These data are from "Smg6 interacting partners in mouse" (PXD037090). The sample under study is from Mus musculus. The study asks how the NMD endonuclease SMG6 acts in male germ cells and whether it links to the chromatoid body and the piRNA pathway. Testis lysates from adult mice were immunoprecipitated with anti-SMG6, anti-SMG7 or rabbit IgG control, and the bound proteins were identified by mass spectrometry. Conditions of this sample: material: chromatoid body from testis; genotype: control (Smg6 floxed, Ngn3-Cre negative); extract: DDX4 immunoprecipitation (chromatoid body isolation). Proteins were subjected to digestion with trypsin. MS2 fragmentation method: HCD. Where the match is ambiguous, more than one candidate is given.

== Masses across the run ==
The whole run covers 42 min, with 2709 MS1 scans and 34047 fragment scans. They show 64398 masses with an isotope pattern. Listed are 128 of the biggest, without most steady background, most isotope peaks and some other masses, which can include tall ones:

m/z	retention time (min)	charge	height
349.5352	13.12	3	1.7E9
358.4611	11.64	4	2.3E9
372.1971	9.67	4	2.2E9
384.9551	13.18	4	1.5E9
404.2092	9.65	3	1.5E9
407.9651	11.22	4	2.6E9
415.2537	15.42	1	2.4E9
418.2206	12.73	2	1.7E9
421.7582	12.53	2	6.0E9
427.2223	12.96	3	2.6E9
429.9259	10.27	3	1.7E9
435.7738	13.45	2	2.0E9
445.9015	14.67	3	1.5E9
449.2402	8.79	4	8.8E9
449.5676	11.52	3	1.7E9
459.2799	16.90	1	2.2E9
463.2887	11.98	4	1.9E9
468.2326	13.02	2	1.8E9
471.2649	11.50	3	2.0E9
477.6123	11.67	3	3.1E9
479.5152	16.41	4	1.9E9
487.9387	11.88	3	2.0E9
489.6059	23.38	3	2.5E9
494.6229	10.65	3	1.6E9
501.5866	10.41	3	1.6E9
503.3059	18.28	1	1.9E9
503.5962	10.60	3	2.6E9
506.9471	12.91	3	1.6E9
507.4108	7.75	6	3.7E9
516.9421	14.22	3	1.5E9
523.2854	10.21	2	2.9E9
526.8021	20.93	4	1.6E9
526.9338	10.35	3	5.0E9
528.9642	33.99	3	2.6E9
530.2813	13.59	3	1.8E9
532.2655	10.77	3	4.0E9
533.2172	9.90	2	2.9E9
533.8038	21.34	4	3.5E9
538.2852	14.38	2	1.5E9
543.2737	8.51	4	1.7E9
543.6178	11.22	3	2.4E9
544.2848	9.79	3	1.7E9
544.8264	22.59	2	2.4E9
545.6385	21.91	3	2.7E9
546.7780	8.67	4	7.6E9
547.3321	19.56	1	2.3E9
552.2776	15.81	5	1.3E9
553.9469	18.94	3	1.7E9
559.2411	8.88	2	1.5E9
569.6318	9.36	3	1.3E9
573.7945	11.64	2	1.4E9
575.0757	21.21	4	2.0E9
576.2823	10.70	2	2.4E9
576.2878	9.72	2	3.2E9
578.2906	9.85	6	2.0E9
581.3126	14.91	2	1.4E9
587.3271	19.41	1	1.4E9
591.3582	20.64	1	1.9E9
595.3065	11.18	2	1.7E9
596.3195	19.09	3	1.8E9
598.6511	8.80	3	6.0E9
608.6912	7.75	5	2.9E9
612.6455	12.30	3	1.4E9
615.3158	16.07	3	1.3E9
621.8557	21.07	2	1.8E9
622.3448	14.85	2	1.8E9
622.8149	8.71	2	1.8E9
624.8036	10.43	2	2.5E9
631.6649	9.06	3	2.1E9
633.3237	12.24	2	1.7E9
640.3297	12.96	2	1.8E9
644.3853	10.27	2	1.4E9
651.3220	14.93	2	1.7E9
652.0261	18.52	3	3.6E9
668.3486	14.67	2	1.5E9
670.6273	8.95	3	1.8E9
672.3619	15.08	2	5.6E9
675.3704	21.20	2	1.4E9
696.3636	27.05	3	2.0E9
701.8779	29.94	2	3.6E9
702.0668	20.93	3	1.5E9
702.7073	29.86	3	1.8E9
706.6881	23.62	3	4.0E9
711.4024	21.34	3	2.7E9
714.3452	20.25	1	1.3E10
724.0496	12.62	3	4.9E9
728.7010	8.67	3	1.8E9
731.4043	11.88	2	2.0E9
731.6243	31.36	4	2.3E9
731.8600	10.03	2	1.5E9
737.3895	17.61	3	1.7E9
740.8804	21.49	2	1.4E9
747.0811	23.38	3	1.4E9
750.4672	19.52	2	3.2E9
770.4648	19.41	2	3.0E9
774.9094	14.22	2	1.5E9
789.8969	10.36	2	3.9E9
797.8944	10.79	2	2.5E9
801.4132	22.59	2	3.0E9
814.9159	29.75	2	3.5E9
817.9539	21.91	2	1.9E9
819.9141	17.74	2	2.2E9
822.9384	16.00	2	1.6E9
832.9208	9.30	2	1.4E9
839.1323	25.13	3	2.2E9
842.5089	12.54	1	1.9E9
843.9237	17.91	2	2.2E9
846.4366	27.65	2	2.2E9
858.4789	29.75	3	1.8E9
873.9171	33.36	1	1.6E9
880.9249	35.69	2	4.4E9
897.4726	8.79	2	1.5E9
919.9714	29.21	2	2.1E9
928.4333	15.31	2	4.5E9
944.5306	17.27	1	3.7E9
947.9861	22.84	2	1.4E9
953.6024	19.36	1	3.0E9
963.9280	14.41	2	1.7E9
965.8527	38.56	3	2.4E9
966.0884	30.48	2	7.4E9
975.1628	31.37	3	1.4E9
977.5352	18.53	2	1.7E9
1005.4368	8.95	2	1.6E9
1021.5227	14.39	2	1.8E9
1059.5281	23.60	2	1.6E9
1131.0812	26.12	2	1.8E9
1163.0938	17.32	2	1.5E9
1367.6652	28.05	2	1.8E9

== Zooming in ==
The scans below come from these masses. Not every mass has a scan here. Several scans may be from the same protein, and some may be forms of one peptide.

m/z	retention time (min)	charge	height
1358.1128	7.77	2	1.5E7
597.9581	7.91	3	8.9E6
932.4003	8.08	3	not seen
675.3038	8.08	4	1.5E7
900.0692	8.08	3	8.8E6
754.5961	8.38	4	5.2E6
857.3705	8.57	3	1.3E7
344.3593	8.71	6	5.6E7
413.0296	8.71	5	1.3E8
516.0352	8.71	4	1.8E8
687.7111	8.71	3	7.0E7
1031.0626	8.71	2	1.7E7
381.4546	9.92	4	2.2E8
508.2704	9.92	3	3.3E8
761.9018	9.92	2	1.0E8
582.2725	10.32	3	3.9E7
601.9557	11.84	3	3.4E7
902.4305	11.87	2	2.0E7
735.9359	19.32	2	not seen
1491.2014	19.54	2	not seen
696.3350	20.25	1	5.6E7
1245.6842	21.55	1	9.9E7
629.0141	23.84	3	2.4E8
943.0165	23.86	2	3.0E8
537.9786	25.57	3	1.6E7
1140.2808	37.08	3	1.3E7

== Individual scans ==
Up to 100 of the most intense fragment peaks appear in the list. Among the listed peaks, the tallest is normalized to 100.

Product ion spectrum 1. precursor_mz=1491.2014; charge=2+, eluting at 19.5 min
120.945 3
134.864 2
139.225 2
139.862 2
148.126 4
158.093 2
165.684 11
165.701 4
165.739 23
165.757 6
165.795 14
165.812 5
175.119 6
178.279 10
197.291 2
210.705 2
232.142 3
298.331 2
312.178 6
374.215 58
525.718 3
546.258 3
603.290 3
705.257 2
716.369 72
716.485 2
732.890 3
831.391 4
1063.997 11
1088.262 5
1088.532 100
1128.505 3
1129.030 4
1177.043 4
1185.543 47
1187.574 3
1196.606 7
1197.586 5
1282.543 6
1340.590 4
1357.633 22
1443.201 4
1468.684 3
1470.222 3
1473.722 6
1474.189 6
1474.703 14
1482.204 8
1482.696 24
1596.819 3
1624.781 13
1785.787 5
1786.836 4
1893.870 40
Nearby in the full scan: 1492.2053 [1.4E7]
Annotated peaks: none made
Proposed peptide: none found

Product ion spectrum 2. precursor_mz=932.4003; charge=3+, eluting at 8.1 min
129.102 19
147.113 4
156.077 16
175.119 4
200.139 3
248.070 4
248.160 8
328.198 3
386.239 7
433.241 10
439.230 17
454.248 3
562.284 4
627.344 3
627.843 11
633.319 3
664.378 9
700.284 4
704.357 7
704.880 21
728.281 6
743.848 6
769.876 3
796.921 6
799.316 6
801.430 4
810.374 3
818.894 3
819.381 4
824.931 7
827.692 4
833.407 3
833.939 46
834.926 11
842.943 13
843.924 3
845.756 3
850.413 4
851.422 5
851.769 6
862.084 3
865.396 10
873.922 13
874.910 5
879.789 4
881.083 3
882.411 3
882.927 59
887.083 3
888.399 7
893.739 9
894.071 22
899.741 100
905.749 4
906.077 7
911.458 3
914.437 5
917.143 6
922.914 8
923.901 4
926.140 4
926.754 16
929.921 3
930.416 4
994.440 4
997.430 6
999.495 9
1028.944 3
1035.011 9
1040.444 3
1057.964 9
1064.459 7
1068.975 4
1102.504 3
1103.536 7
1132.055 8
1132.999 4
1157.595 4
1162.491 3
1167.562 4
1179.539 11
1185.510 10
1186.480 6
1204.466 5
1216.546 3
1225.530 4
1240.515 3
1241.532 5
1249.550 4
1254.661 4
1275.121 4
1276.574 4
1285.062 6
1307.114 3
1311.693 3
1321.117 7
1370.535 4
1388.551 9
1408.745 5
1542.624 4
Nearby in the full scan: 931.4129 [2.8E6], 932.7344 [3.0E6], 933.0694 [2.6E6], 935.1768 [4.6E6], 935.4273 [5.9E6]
Annotated peaks:
147.113  y1 +K
248.160  y2 +T
433.241  y4 +GQ
562.284  y5 +E
633.319  y6 +A
704.357  y7 +A
819.381  y8 +D
1102.504  y11 +PGE
1216.546  y13 +GG
743.848  y15^2+ +RN
865.396  y18^2+ +GAD
929.921  y19^2+ +E
994.440  y20^2+ +E
200.139  b2 +KA
328.198  b3 +Q
129.102  y1-H2O
930.416  y9-H2O
1028.944  y21-H3PO4^2+
1064.459  y22-H3PO4^2+
1185.510  y25-H3PO4^2+
1249.550  y26-H3PO4^2+
1285.062  y27-H3PO4^2+
997.430  b21-H3PO4^2+
1132.999  b24-H3PO4^2+
1225.530  b26-H3PO4^2+
899.741  precursor-H3PO4^3+
Proposed peptide: KAQGGQAS[Phospho]EEGADRNGGPGEDAAEGQTK (98%)
Source protein: Cell growth-regulating nucleolar protein (Lyar, Q08288)

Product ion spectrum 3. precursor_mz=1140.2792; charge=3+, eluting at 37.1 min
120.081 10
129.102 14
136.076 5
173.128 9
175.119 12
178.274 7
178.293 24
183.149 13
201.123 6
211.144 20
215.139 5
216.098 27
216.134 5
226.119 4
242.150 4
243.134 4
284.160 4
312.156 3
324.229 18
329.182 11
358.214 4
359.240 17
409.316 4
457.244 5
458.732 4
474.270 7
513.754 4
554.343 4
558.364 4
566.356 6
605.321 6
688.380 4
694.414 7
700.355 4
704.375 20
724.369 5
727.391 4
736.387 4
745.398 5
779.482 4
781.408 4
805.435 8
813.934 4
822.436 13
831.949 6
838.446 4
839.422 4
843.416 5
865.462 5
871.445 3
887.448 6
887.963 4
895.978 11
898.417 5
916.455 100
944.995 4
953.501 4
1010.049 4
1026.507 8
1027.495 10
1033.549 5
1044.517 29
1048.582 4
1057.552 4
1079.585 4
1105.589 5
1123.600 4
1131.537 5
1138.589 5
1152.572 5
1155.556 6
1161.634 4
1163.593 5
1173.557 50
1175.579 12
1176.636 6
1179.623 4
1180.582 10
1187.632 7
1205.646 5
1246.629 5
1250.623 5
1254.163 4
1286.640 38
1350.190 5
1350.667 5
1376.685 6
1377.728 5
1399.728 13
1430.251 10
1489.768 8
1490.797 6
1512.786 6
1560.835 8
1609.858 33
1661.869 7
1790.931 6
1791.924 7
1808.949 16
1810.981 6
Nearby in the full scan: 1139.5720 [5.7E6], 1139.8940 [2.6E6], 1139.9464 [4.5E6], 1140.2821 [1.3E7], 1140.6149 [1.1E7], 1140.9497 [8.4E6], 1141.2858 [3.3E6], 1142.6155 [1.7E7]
Annotated peaks:
175.119  y1 +R
359.240  y3 +AL
474.270  y4 +D
704.375  y6 +VM
916.455  y8 +PD
458.732  y8^2+
1044.517  y9 +Q
1173.557  y10 +E
1286.640  y11 +L
1399.728  y12 +L
700.355  y12^2+
1512.786  y13 +L
1609.858  y14 +P
805.435  y14^2+
216.098  b2 +TN
329.182  b3 +L
457.244  b4 +Q
843.416  b8
1180.582  b11 +ISH
745.398  b14^2+ +PVL
1560.835  b15 +A
1661.869  b16 +T
1808.949  b17 +F
953.501  b18^2+ +P
1010.049  b19^2+ +L
1027.495  y9-NH3
513.754  y9-H2O^2+
1155.556  y10-H2O
1179.623  y21-NH3^2+
312.156  b3-NH3
1026.507  b10-NH3
736.387  b14-H2O^2+
822.436  b16-H2O^2+
1790.931  b17-H2O
1791.924  b17-NH3
895.978  b17-H2O^2+
944.995  b18-NH3^2+
173.128  int IS-CO
183.149  int PL-CO
201.123  int IS
211.144  int PL
215.139  int LE-CO
226.119  int QP
242.150  int LQ
243.134  int LE
324.229  int PLL
358.214  int FPL
566.356  int PLLLE
694.414  int PLLLEQ
120.081  Imm-F
Proposed peptide: TNLQSADLISHPVLATFPLLLEQPDVMDALR isolated at M+1 (99%)
Source protein: Nephrocystin-1 (Nphp1, Q9QY53)

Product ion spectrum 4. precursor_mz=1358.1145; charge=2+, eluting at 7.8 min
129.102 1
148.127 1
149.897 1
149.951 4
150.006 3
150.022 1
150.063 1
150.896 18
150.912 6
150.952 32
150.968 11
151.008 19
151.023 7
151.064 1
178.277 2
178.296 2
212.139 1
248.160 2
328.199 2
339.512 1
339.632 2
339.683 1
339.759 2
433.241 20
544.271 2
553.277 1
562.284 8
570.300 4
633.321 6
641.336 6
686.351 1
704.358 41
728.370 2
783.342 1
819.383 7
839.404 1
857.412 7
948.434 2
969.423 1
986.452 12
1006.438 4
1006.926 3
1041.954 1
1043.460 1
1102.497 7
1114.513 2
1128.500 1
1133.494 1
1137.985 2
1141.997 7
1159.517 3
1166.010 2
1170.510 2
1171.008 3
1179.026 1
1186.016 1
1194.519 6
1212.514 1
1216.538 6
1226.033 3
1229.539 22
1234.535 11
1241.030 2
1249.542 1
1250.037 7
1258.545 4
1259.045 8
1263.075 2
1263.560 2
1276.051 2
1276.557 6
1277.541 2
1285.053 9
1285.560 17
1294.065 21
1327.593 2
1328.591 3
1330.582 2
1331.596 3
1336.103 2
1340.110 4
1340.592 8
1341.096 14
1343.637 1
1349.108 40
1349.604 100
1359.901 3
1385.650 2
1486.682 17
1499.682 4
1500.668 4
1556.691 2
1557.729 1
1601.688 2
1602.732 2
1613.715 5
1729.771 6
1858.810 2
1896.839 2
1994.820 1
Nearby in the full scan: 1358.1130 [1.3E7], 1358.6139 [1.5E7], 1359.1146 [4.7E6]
Against scan 2, the neutral mass is about 79.96 Da lighter. Shared peaks include scan 2's y2, y4, y5, y6, y7, y8, y11 and y13.
Annotated peaks:
248.160  y2 +TK
433.241  y4 +GQ
562.284  y5 +E
633.321  y6 +A
704.358  y7 +A
819.383  y8 +D
948.434  y9 +E
1102.497  y11 +PG
1159.517  y12 +G
1216.538  y13 +G
1330.582  y14 +N
1486.682  y15 +R
1601.688  y16 +D
1729.771  y18 +GA
1858.810  y19 +E
1166.010  y24^2+
1194.519  y25^2+ +G
1258.545  y26^2+ +Q
1294.065  y27^2+ +A
328.199  b3 +KAQ
570.300  b6 +GGQ
641.336  b7 +A
728.370  b8 +S
857.412  b9 +E
986.452  b10 +E
1043.460  b11 +G
1114.513  b12 +A
1229.539  b13 +D
1385.650  b14 +R
1499.682  b15 +N
1556.691  b16 +G
1613.715  b17 +G
1896.839  b20 +PGE
1006.438  b21^2+ +D
1041.954  b22^2+ +A
1141.997  b24^2+ +AE
1170.510  b25^2+ +G
1234.535  b26^2+ +Q
1285.053  b27^2+ +T
129.102  y1-H2O
544.271  y5-H2O
686.351  y7-H2O
1128.500  y23-H2O^2+
1186.016  y25-NH3^2+
1249.542  y26-H2O^2+
1250.037  y26-NH3^2+
1285.560  y27-NH3^2+
553.277  b6-NH3
839.404  b9-H2O
969.423  b10-NH3
1212.514  b13-NH3
1994.820  b21-NH3
1133.494  b24-NH3^2+
1226.033  b26-NH3^2+
1276.051  b27-H2O^2+
1276.557  b27-NH3^2+
1349.108  precursor-H2O^2+
1349.604  precursor-NH3^2+
1171.008  b25^2+ isotope
1259.045  y26^2+ isotope
1331.596  y14 isotope
Proposed peptide: KAQGGQASEEGADRNGGPGEDAAEGQTK (99%)
Source protein: Cell growth-regulating nucleolar protein (Lyar, Q08288)

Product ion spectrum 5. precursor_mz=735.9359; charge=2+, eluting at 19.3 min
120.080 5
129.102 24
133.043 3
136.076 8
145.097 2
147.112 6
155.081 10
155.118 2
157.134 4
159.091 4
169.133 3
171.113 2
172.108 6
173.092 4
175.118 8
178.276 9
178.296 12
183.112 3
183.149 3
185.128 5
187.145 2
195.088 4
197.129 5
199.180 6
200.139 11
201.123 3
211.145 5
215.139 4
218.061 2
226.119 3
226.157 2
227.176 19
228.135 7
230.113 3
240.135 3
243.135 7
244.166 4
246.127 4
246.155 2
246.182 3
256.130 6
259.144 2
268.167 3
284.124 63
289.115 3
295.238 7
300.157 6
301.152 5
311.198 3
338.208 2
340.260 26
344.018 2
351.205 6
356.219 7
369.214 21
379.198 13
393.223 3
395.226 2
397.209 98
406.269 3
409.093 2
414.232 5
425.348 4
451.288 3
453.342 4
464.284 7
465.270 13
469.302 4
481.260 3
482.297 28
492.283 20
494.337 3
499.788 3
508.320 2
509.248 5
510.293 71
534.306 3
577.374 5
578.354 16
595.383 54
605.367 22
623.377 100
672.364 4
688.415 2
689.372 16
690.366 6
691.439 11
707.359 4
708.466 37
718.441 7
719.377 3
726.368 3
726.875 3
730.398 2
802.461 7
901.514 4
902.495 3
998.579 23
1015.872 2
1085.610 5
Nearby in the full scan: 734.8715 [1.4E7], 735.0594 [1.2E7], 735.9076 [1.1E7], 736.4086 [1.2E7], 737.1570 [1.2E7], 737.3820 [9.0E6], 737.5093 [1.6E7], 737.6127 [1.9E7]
Annotated peaks: none made
Proposed peptide: no confident match
Seems to contain ions of: LASNSPVLPQAFAR, 2+, precursor 735.91. Ions: y1 175.118, b2 185.128, y2 246.155, y3 393.223, y6 689.372, y7 802.461, y9 998.579, y10 1085.610

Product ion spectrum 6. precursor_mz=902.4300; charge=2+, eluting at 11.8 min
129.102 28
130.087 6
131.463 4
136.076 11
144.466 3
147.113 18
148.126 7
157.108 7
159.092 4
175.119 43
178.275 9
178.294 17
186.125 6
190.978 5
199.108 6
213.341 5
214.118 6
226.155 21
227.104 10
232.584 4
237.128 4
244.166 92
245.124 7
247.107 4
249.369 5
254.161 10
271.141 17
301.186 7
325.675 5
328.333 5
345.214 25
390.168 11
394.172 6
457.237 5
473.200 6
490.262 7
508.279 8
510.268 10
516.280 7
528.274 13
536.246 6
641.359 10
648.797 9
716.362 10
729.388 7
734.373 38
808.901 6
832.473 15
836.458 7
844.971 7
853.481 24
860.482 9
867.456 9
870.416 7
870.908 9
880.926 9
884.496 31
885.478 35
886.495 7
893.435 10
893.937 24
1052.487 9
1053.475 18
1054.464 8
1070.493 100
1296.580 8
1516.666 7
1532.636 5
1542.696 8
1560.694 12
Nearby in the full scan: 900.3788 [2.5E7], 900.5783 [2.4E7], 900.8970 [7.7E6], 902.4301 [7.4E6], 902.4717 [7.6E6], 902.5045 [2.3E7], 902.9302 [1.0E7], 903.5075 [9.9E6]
Annotated peaks:
147.113  y1 +K
244.166  y2 +P
345.214  y3 +T
508.279  y4 +Y
734.373  y6 +PE
254.161  b2 +RP
1070.493  b8
1296.580  b10 +PE
648.797  b10^2+
1560.694  b12 +YT
129.102  y1-H2O
130.087  y1-NH3
226.155  y2-H2O
490.262  y4-H2O
716.362  y6-H2O
1052.487  b8-H2O
1053.475  b8-NH3
1542.696  b12-H2O
893.435  precursor-H2O^2+
199.108  int TP
227.104  int PE
390.168  int PEY
136.076  Imm-Y
159.092  Imm-W
Proposed peptide: RPKEEEWDPEYTPK (90%)
Source protein: Bcl-2-associated transcription factor 1 (Bclaf1, Q8K019)

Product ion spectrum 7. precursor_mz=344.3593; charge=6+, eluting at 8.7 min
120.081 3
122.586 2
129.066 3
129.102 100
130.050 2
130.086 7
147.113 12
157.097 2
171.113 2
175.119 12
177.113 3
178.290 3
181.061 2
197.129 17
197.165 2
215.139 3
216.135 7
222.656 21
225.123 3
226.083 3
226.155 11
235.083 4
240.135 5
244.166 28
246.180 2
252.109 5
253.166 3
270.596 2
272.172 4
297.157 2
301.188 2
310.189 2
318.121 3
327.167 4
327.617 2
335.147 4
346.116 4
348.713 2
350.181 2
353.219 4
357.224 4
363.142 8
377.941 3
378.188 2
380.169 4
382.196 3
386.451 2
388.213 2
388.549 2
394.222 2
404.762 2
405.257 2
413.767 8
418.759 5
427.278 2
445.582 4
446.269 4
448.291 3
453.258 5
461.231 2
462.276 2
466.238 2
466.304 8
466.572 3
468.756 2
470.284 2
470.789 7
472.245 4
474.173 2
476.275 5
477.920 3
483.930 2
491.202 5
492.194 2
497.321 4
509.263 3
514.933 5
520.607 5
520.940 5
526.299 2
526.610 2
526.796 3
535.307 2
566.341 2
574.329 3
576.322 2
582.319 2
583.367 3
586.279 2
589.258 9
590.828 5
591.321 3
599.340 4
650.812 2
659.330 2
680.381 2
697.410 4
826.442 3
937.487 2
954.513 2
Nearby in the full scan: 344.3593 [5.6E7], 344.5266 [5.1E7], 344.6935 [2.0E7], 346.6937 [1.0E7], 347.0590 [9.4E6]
Annotated peaks:
147.113  y1 +K
244.166  y2 +P
122.586  y2^2+
357.224  y6^2+
413.767  y7^2+ +L
470.789  y8^2+ +N
535.307  y9^2+ +E
599.340  y10^2+ +Q
445.582  y11^3+ +H
526.610  y13^3+ +EN
129.102  y1-H2O
130.086  y1-NH3
226.155  y2-H2O
348.713  y6-NH3^2+
405.257  y7-NH3^2+
462.276  y8-NH3^2+
526.796  y9-NH3^2+
590.828  y10-NH3^2+
225.123  b2-H2O
353.219  b3-H2O
177.113  b3-H2O^2+
466.304  b4-H2O
215.139  a2
380.169  int NHQ
470.284  int RGQK
Proposed peptide: ELKLENHQENLRGQKPK (99%)
Source protein: Cell growth-regulating nucleolar protein (Lyar, Q08288)

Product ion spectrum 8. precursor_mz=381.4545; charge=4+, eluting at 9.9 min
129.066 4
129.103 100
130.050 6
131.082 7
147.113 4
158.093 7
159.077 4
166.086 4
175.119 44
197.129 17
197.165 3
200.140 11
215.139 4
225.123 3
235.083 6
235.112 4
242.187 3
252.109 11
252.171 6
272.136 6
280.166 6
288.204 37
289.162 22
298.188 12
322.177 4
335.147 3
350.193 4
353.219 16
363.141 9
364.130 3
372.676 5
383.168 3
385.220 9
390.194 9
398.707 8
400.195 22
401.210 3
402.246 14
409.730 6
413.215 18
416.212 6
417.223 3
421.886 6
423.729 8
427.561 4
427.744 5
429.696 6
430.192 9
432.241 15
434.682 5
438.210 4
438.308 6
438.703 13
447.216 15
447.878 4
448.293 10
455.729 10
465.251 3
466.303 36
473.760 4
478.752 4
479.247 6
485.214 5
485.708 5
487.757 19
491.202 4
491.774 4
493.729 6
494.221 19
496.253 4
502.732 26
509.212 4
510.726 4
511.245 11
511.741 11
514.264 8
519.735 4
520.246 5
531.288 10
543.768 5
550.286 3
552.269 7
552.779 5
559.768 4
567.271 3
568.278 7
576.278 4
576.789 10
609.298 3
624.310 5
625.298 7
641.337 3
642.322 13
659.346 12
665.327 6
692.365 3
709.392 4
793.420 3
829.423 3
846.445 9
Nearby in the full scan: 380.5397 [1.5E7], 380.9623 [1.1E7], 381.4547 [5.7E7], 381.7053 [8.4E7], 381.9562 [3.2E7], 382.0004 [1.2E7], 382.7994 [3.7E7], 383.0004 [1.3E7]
Annotated peaks:
175.119  y1 +R
288.204  y2 +L
402.246  y3 +N
531.288  y4 +E
659.346  y5 +Q
398.707  y6^2+ +H
455.729  y7^2+ +N
520.246  y8^2+ +E
576.789  y9^2+ +L
427.561  y10^3+ +K
465.251  y11^3+ +L
158.093  y1-NH3
385.220  y3-NH3
514.264  y4-NH3
641.337  y5-H2O
642.322  y5-NH3
390.194  y6-NH3^2+
447.216  y7-NH3^2+
511.245  y8-H2O^2+
511.741  y8-NH3^2+
568.278  y9-NH3^2+
225.123  b2-H2O
353.219  b3-H2O
466.303  b4-H2O
709.392  b6-H2O
846.445  b7-H2O
423.729  b7-H2O^2+
487.757  b8-H2O^2+
609.298  b10-H2O^2+
215.139  a2
509.212  int ENHQ
Proposed peptide: ELKLENHQENLR (99%)
Source protein: Cell growth-regulating nucleolar protein (Lyar, Q08288)

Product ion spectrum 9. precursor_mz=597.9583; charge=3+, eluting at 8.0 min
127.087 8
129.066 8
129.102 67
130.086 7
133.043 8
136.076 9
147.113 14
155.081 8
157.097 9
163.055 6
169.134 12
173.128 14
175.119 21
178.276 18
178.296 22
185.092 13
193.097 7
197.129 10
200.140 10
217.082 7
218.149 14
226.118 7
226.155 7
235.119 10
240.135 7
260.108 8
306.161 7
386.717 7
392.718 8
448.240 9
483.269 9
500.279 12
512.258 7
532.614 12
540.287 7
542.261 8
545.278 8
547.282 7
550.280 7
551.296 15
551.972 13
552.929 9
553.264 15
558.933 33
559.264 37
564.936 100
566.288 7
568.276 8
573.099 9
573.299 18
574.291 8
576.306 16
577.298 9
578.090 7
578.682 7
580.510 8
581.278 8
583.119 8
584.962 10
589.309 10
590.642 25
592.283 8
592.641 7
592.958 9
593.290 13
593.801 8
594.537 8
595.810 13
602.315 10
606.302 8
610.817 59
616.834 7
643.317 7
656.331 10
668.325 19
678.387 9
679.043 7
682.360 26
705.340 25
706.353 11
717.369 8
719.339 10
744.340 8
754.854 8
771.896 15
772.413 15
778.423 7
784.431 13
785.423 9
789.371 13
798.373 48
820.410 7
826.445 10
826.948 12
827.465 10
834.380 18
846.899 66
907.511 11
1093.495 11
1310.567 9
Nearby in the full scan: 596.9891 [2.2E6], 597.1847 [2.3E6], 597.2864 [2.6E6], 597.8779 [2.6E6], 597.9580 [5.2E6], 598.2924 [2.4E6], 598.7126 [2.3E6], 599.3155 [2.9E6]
Annotated peaks:
147.113  y1 +K
218.149  y2 +A
448.240  y4 +TE
705.340  y6 +EQ
834.380  y7 +E
1093.495  y10 +GTT
719.339  y13^2+ +KTN[Deamidated]
754.854  y14^2+ +A
798.373  y15^2+ +S
846.899  y16^2+ +P
564.936  y16^3+
197.129  b2 +VP
129.102  y1-H2O
130.086  y1-NH3
200.140  y2-H2O
789.371  y15-H2O^2+
169.134  a2
592.283  precursor-NH3^3+
Proposed peptide: VPSAKTN[Deamidated]GTTEEQTEAK (95%)
Source protein: Cell growth-regulating nucleolar protein (Lyar, Q08288)

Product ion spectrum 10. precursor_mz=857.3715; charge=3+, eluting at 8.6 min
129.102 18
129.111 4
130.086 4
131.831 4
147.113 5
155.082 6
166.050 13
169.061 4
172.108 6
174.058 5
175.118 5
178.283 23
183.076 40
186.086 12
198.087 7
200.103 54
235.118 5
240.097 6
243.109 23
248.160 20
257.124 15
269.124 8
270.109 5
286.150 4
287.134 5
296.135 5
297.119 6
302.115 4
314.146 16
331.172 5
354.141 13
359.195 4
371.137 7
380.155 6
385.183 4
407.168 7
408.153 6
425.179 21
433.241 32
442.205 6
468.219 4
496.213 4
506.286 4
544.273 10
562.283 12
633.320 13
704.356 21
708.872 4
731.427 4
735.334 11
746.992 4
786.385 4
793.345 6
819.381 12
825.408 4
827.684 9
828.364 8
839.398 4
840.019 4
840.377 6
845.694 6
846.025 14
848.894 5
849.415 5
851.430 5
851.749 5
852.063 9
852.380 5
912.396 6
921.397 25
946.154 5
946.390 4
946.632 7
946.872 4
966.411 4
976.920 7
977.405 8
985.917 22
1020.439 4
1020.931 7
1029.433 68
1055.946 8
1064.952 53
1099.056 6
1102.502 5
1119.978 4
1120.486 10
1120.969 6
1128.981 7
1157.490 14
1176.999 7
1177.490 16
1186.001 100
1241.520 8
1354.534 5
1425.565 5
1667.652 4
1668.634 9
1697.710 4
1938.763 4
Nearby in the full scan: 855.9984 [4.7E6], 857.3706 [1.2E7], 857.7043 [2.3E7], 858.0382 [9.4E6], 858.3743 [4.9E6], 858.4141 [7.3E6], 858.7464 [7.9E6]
Against scan 4, the neutral mass is about 145.12 Da lighter. Recurring here: scan 4's y2, y4, y5, y6, y7, y8 and y11. Shifted by that mass, divided by the ion's charge: that scan's y26^2+ to 1186.001 (y25^2+ here).
Annotated peaks:
147.113  y1 +K
248.160  y2 +T
433.241  y4 +GQ
562.283  y5 +E
633.320  y6 +A
704.356  y7 +A
819.381  y8 +D
1102.502  y11 +PGE
735.334  y15^2+
828.364  y17^2+ +AD
921.397  y19^2+ +EG
985.917  y20^2+ +E
1029.433  y21^2+ +S
1064.952  y22^2+ +A
1128.981  y23^2+ +Q
1157.490  y24^2+ +G
1186.001  y25^2+ +G
200.103  b2 +AQ
257.124  b3 +G
314.146  b4 +G
442.205  b5 +Q
129.102  y1-H2O
130.086  y1-NH3
359.195  y3-NH3
544.273  y5-H2O
912.396  y19-H2O^2+
976.920  y20-H2O^2+
977.405  y20-NH3^2+
1020.931  y21-NH3^2+
1055.946  y22-H2O^2+
1119.978  y23-H2O^2+
1176.999  y25-H2O^2+
1177.490  y25-NH3^2+
1241.520  y26-NH3^2+
183.076  b2-NH3
240.097  b3-NH3
296.135  b4-H2O
297.119  b4-NH3
425.179  b5-NH3
496.213  b6-NH3
172.108  a2
286.150  a4
155.082  int GP
186.086  int QG
243.109  int QGG
269.124  int GGPG
287.134  int QAS
1120.486  y23-H2O^2+ isotope
Proposed peptide: AQGGQASEEGADRN[Ammonia-loss]GGPGEDAAEGQTK (70%) or something unlisted (30%)
Source protein: Cell growth-regulating nucleolar protein (Lyar, Q08288), if the peptide is right

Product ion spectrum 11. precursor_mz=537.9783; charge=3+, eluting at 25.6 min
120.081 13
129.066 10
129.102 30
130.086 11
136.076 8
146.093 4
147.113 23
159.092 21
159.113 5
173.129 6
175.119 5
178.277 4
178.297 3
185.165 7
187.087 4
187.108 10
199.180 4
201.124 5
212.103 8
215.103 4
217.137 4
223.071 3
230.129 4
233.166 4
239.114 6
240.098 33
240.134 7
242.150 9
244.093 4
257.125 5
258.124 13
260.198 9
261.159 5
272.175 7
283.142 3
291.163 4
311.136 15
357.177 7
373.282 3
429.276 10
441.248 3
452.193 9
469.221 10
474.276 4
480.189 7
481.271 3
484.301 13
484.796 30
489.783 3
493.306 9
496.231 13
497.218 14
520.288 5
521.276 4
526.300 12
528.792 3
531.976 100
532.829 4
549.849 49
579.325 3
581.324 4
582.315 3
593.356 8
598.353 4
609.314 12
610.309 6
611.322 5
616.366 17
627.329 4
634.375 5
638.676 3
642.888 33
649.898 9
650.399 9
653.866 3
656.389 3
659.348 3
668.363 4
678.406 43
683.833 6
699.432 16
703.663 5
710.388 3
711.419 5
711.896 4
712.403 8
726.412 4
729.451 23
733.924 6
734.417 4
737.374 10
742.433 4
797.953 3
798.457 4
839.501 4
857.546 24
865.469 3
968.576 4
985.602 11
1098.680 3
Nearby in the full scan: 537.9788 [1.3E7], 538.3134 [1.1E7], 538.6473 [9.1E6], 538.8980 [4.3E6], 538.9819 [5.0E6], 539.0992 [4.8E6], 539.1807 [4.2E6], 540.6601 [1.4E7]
Annotated peaks:
147.113  y1 +K
260.198  y2 +I
373.282  y3 +L
616.366  y5 +NE
729.451  y6 +I
857.546  y7 +K
429.276  y7^2+
985.602  y8 +Q
493.306  y8^2+
1098.680  y9 +I
549.849  y9^2+
642.888  y10^2+ +W
678.406  y11^2+ +A
742.433  y12^2+ +Q
257.125  b2 +QQ
627.329  b5 +AWI
129.102  y1-H2O
130.086  y1-NH3
598.353  y5-H2O
968.576  y8-NH3
484.301  y8-H2O^2+
484.796  y8-NH3^2+
634.375  y10-NH3^2+
733.924  y12-NH3^2+
239.114  b2-H2O
240.098  b2-NH3
311.136  b3-NH3
496.231  b4-H2O
497.218  b4-NH3
609.314  b5-H2O
737.374  b6-H2O
865.469  b7-H2O
489.783  b8-H2O^2+
611.322  b10-H2O^2+
668.363  b11-NH3^2+
531.976  precursor-H2O^3+
230.129  int AW-CO
242.150  int IQ
244.093  int NE
258.124  int AW
357.177  int INE
159.092  Imm-W
Proposed peptide: QQAWIQKINELIK (99%)
Source protein: Cell growth-regulating nucleolar protein (Lyar, Q08288)

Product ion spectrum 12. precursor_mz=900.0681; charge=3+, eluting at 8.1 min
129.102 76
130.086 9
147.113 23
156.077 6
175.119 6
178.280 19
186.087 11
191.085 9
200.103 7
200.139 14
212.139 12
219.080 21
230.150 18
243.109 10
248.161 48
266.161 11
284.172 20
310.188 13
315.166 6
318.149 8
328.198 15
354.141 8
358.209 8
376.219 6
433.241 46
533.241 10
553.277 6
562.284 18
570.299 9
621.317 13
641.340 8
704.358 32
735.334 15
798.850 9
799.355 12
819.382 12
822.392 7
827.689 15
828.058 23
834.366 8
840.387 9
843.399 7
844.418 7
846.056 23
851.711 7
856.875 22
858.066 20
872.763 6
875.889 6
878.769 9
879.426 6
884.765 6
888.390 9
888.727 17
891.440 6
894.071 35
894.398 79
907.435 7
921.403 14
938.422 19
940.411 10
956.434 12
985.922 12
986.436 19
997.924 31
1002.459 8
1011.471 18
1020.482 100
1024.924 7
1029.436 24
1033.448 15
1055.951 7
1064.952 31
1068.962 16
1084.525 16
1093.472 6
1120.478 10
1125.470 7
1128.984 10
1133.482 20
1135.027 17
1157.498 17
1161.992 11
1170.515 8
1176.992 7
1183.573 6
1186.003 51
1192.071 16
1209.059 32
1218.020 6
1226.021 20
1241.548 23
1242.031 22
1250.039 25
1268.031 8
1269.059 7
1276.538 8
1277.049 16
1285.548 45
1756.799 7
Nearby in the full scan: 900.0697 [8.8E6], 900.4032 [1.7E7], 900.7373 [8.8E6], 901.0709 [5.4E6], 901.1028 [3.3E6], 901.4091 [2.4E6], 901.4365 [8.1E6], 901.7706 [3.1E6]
Relative to scan 4, the neutral mass is about 17.03 Da lighter. Shared peaks include scan 4's b3, b6, b7, y2, y4, y5, y7 and y8. Shifted by that mass, divided by the ion's charge: that scan's b21^2+ to 997.924, b22^2+ to 1033.448, b24^2+ to 1133.482, b25^2+ to 1161.992, b26^2+ to 1226.021.
Annotated peaks:
147.113  y1 +K
248.161  y2 +T
376.219  y3 +Q
433.241  y4 +G
562.284  y5 +E
704.358  y7 +AA
819.382  y8 +D
735.334  y15^2+
856.875  y18^2+ +GAD
921.403  y19^2+ +E
985.922  y20^2+ +E
1029.436  y21^2+ +S
1064.952  y22^2+ +A
1128.984  y23^2+ +Q
1157.498  y24^2+ +G
1186.003  y25^2+ +G
1250.039  y26^2+ +Q
1285.548  y27^2+ +A
200.139  b2 +KA
328.198  b3 +Q
570.299  b6 +GGQ
641.340  b7 +A
798.850  b17^2+
875.889  b19^2+ +PG
940.411  b20^2+ +E
997.924  b21^2+ +D
1033.448  b22^2+ +A
1068.962  b23^2+ +A
1133.482  b24^2+ +E
1161.992  b25^2+ +G
1226.021  b26^2+ +Q
1276.538  b27^2+ +T
129.102  y1-H2O
130.086  y1-NH3
230.150  y2-H2O
358.209  y3-H2O
1055.951  y22-H2O^2+
1120.478  y23-NH3^2+
1176.992  y25-H2O^2+
1277.049  y27-NH3^2+
310.188  b3-H2O
553.277  b6-NH3
840.387  b9-NH3
1024.924  b22-NH3^2+
1268.031  b27-NH3^2+
894.071  precursor-H2O^3+
894.398  precursor-NH3^3+
186.087  int QG
200.103  int AQ
243.109  int QGG
799.355  b17^2+ isotope
Proposed peptide: KAQGGQASEEGADRN[Ammonia-loss]GGPGEDAAEGQTK (70%) or something unlisted (30%)
Source protein: Cell growth-regulating nucleolar protein (Lyar, Q08288), if the peptide is right

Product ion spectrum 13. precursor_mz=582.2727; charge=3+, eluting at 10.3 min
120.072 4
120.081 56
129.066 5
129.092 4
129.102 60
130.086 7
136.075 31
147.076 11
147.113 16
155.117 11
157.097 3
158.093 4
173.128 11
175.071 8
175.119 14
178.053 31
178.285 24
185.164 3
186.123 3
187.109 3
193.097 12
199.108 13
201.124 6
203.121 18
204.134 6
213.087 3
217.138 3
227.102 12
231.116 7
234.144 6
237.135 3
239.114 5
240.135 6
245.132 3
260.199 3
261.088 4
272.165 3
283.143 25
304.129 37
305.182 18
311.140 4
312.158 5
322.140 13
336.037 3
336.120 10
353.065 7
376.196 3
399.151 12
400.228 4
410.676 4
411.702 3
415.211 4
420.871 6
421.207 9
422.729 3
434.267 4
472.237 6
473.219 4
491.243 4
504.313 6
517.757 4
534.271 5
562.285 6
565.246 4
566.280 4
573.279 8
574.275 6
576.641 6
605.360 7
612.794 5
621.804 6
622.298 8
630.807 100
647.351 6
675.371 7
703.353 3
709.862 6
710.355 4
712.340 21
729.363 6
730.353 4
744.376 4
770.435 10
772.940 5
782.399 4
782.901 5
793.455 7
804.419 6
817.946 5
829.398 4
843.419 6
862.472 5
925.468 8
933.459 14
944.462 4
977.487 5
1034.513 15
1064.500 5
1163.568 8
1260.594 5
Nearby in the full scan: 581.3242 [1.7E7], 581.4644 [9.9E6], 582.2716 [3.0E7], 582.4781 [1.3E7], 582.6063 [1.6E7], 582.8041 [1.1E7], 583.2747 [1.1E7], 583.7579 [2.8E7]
Annotated peaks:
147.113  y1 +K
204.134  y2 +G
305.182  y3 +T
217.138  y4^2+ +K
504.313  y5 +A
605.360  y6 +T
862.472  y8 +QE
977.487  y9 +D
1034.513  y10 +G
517.757  y10^2+
1163.568  y11 +E
1260.594  y12 +P
630.807  y12^2+
712.340  y13^2+ +Y
829.398  y15^2+ +SF
175.071  b2 +SS
322.140  b3 +F
129.102  y1-H2O
130.086  y1-NH3
186.123  y2-H2O
187.109  y2-NH3
422.729  y8-H2O^2+
573.279  y11-H2O^2+
621.804  y12-H2O^2+
622.298  y12-NH3^2+
304.129  b3-H2O
147.076  a2
199.108  int PE-CO
227.102  int PE
283.143  int FY-CO
311.140  int FY
399.151  int PEGD
120.081  Imm-F
136.075  Imm-Y
Proposed peptide: SSFYPEGDQETAKTGK (99%)
Source protein: Bcl-2-associated transcription factor 1 (Bclaf1, Q8K019)

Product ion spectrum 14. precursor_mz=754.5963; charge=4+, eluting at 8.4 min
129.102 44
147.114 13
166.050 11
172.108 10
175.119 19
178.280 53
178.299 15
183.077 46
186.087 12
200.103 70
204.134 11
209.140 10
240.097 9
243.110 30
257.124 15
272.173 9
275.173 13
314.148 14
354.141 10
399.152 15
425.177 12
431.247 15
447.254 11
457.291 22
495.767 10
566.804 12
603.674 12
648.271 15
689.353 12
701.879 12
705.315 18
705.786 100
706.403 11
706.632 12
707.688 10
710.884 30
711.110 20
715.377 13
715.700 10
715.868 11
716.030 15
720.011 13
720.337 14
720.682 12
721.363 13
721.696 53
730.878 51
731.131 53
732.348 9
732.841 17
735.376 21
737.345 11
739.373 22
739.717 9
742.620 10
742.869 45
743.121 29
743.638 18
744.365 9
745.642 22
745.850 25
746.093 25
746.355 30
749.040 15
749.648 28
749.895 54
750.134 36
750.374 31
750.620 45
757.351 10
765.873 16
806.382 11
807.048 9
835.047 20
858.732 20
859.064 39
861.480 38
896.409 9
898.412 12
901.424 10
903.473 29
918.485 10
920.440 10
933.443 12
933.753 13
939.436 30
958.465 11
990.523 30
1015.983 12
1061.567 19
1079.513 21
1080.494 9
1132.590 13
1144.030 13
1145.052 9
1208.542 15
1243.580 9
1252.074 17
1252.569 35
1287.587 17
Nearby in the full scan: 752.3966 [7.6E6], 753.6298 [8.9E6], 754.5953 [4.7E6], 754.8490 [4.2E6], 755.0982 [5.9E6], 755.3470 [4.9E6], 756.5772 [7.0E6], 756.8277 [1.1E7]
Annotated peaks:
147.114  y1 +K
204.134  y2 +G
275.173  y3 +A
447.254  y5 +TA
861.480  y9
431.247  y9^2+
990.523  y10 +E
495.767  y10^2+
1061.567  y11 +A
1132.590  y12 +A
566.804  y12^2+
765.873  y16^2+
1079.513  y23^2+
720.011  y23^3+
1144.030  y24^2+ +E
1208.542  y25^2+ +E
1252.074  y26^2+ +S
835.047  y26^3+
1287.587  y27^2+ +A
858.732  y27^3+
901.424  y28^3+ +Q
939.436  y30^3+ +GG
200.103  b2 +AQ
257.124  b3 +G
314.148  b4 +G
129.102  y1-H2O
757.351  y16-NH3^2+
183.077  b2-NH3
240.097  b3-NH3
425.177  b5-NH3
172.108  a2
243.110  int QGG
399.152  int PGED
859.064  y27^3+ isotope
1252.569  y26^2+ isotope
Proposed peptide: AQGGQASEEGADRNGGPGEDAAEGQTKTAAGK (99%)
Source protein: Cell growth-regulating nucleolar protein (Lyar, Q08288)

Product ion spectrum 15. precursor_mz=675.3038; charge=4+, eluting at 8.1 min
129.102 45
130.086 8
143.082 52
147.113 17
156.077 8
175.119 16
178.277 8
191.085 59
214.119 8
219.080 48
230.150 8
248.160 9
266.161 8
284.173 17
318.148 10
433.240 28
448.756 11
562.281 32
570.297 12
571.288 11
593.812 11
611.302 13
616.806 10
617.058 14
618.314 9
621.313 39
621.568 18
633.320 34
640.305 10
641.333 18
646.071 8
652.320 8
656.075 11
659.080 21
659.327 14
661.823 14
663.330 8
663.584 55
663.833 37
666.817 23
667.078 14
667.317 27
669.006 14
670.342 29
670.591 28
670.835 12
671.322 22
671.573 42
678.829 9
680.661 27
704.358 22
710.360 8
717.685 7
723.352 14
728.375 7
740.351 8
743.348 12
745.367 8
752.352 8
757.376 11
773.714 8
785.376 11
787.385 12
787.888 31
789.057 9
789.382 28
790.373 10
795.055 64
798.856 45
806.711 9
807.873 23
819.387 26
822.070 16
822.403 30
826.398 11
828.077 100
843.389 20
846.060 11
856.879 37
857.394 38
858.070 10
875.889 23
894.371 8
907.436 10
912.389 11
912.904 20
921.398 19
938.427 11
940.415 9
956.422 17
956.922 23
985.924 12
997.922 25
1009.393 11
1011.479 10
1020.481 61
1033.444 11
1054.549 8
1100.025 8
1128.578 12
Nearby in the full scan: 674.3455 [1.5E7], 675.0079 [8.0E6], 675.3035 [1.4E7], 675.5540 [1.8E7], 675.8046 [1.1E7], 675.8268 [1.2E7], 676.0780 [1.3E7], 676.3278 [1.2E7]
Relative to scan 4, this peptide measures about 17.03 Da lighter. Recurring here: that scan's b7, b8, y2, y4, y5, y6, y7 and y8. Moved by the same mass, divided by the ion's charge: scan 4's b21^2+ to 997.922, b22^2+ to 1033.444.
Annotated peaks:
147.113  y1 +K
248.160  y2 +T
433.240  y4 +GQ
562.281  y5 +E
633.320  y6 +A
704.358  y7 +A
819.387  y8 +D
856.879  y18^2+
921.398  y19^2+ +E
985.924  y20^2+ +E
570.297  b6
641.333  b7 +A
728.375  b8 +S
798.856  b17^2+
875.889  b19^2+ +PG
940.415  b20^2+ +E
997.922  b21^2+ +D
1033.444  b22^2+ +A
129.102  y1-H2O
130.086  y1-NH3
230.150  y2-H2O
912.389  y19-H2O^2+
710.360  b8-H2O
Proposed peptide: KAQGGQASEEGADRN[Ammonia-loss]GGPGEDAAEGQTK (65%) or something unlisted (35%)
Source protein: Cell growth-regulating nucleolar protein (Lyar, Q08288), if the peptide is right

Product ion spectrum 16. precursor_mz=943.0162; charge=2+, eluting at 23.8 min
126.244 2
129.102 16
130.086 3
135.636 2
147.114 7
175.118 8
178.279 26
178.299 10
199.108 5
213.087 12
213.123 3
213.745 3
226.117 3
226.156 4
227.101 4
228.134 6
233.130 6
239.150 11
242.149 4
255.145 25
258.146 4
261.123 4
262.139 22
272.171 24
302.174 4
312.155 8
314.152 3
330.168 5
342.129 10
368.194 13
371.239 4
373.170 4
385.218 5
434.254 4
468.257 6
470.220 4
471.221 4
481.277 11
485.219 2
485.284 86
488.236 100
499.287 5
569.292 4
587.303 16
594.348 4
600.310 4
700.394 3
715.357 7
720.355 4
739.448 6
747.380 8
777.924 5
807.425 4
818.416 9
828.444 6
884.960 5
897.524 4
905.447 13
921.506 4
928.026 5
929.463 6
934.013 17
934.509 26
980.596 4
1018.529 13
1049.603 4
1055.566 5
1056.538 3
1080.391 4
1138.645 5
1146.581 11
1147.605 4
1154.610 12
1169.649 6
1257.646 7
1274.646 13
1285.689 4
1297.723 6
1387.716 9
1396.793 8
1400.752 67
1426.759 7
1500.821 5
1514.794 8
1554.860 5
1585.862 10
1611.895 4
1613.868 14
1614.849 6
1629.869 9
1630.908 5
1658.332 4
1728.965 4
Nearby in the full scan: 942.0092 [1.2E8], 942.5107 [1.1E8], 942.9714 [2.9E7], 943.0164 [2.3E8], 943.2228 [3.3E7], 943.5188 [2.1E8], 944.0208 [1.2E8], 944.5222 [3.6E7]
Annotated peaks:
175.118  y1 +R
272.171  y2 +P
371.239  y3 +V
485.284  y4 +N
600.310  y5 +D
747.380  y6 +F
818.416  y7 +A
905.447  y8 +S
1018.529  y9 +I
1146.581  y10 +Q
1274.646  y11 +Q
1387.716  y12 +L
1500.821  y13 +L
1629.869  y14 +E
385.218  b3 +VRE
739.448  b6 +LLQ
980.596  b8 +QI
1138.645  b10 +SA
1400.752  b12 +FD
1514.794  b13 +N
1613.868  b14 +V
807.425  b14^2+
255.145  y2-NH3
468.257  y4-NH3
884.960  y15-NH3^2+
239.150  b2-NH3
368.194  b3-NH3
481.277  b4-NH3
1049.603  b9-H2O
1585.862  a14
934.013  precursor-H2O^2+
934.509  precursor-NH3^2+
242.149  int LQ
Proposed peptide: VRELLQQISAFDNVPR (99%)
Source protein: Cell growth-regulating nucleolar protein (Lyar, Q08288)

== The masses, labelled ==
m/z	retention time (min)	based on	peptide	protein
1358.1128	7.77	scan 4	KAQGGQASEEGADRNGGPGEDAAEGQTK	Lyar
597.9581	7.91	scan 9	VPSAKTN[Deamidated]GTTEEQTEAK	Lyar
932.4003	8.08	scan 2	KAQGGQAS[Phospho]EEGADRNGGPGEDAAEGQTK	Lyar
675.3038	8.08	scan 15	KAQGGQASEEGADRN[Ammonia-loss]GGPGEDAAEGQTK (uncertain)	Lyar, if the peptide is right
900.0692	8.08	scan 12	KAQGGQASEEGADRN[Ammonia-loss]GGPGEDAAEGQTK (uncertain)	Lyar, if the peptide is right
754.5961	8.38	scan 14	AQGGQASEEGADRNGGPGEDAAEGQTKTAAGK	Lyar
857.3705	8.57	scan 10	AQGGQASEEGADRN[Ammonia-loss]GGPGEDAAEGQTK (uncertain)	Lyar, if the peptide is right
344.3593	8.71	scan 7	ELKLENHQENLRGQKPK	Lyar
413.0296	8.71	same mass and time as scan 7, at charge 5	ELKLENHQENLRGQKPK	Lyar
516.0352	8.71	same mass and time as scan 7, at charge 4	ELKLENHQENLRGQKPK	Lyar
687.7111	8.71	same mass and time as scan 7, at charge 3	ELKLENHQENLRGQKPK	Lyar
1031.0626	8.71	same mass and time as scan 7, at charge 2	ELKLENHQENLRGQKPK	Lyar
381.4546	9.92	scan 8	ELKLENHQENLR	Lyar
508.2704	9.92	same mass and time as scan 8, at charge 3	ELKLENHQENLR	Lyar
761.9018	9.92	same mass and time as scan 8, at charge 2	ELKLENHQENLR	Lyar
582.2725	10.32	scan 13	SSFYPEGDQETAKTGK	Bclaf1
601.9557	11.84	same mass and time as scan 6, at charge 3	RPKEEEWDPEYTPK	Bclaf1
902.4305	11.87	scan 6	RPKEEEWDPEYTPK	Bclaf1
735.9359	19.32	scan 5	unlabelled	-
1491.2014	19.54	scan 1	unlabelled	-
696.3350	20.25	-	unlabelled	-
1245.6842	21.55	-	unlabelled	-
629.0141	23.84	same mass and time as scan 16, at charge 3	VRELLQQISAFDNVPR	Lyar
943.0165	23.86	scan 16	VRELLQQISAFDNVPR	Lyar
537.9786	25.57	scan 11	QQAWIQKINELIK	Lyar
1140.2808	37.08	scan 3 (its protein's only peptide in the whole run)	TNLQSADLISHPVLATFPLLLEQPDVMDALR isolated at M+1	Nphp1 (rests on one peptide)

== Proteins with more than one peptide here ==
- Scans 2, 4, 7, 8, 9, 11, 14 and 16: 7 peptides of Cell growth-regulating nucleolar protein (Lyar, Q08288). These scans cover residues 74-86, 94-109, 166-182, 202-218 and 246-278 of its 388 residues. Scans 10, 12 and 15 may belong here too.
- Scans 6 and 13: 2 peptides of Bcl-2-associated transcription factor 1 (Bclaf1, Q8K019). These scans cover residues 318-333 and 828-841 of its 919 residues.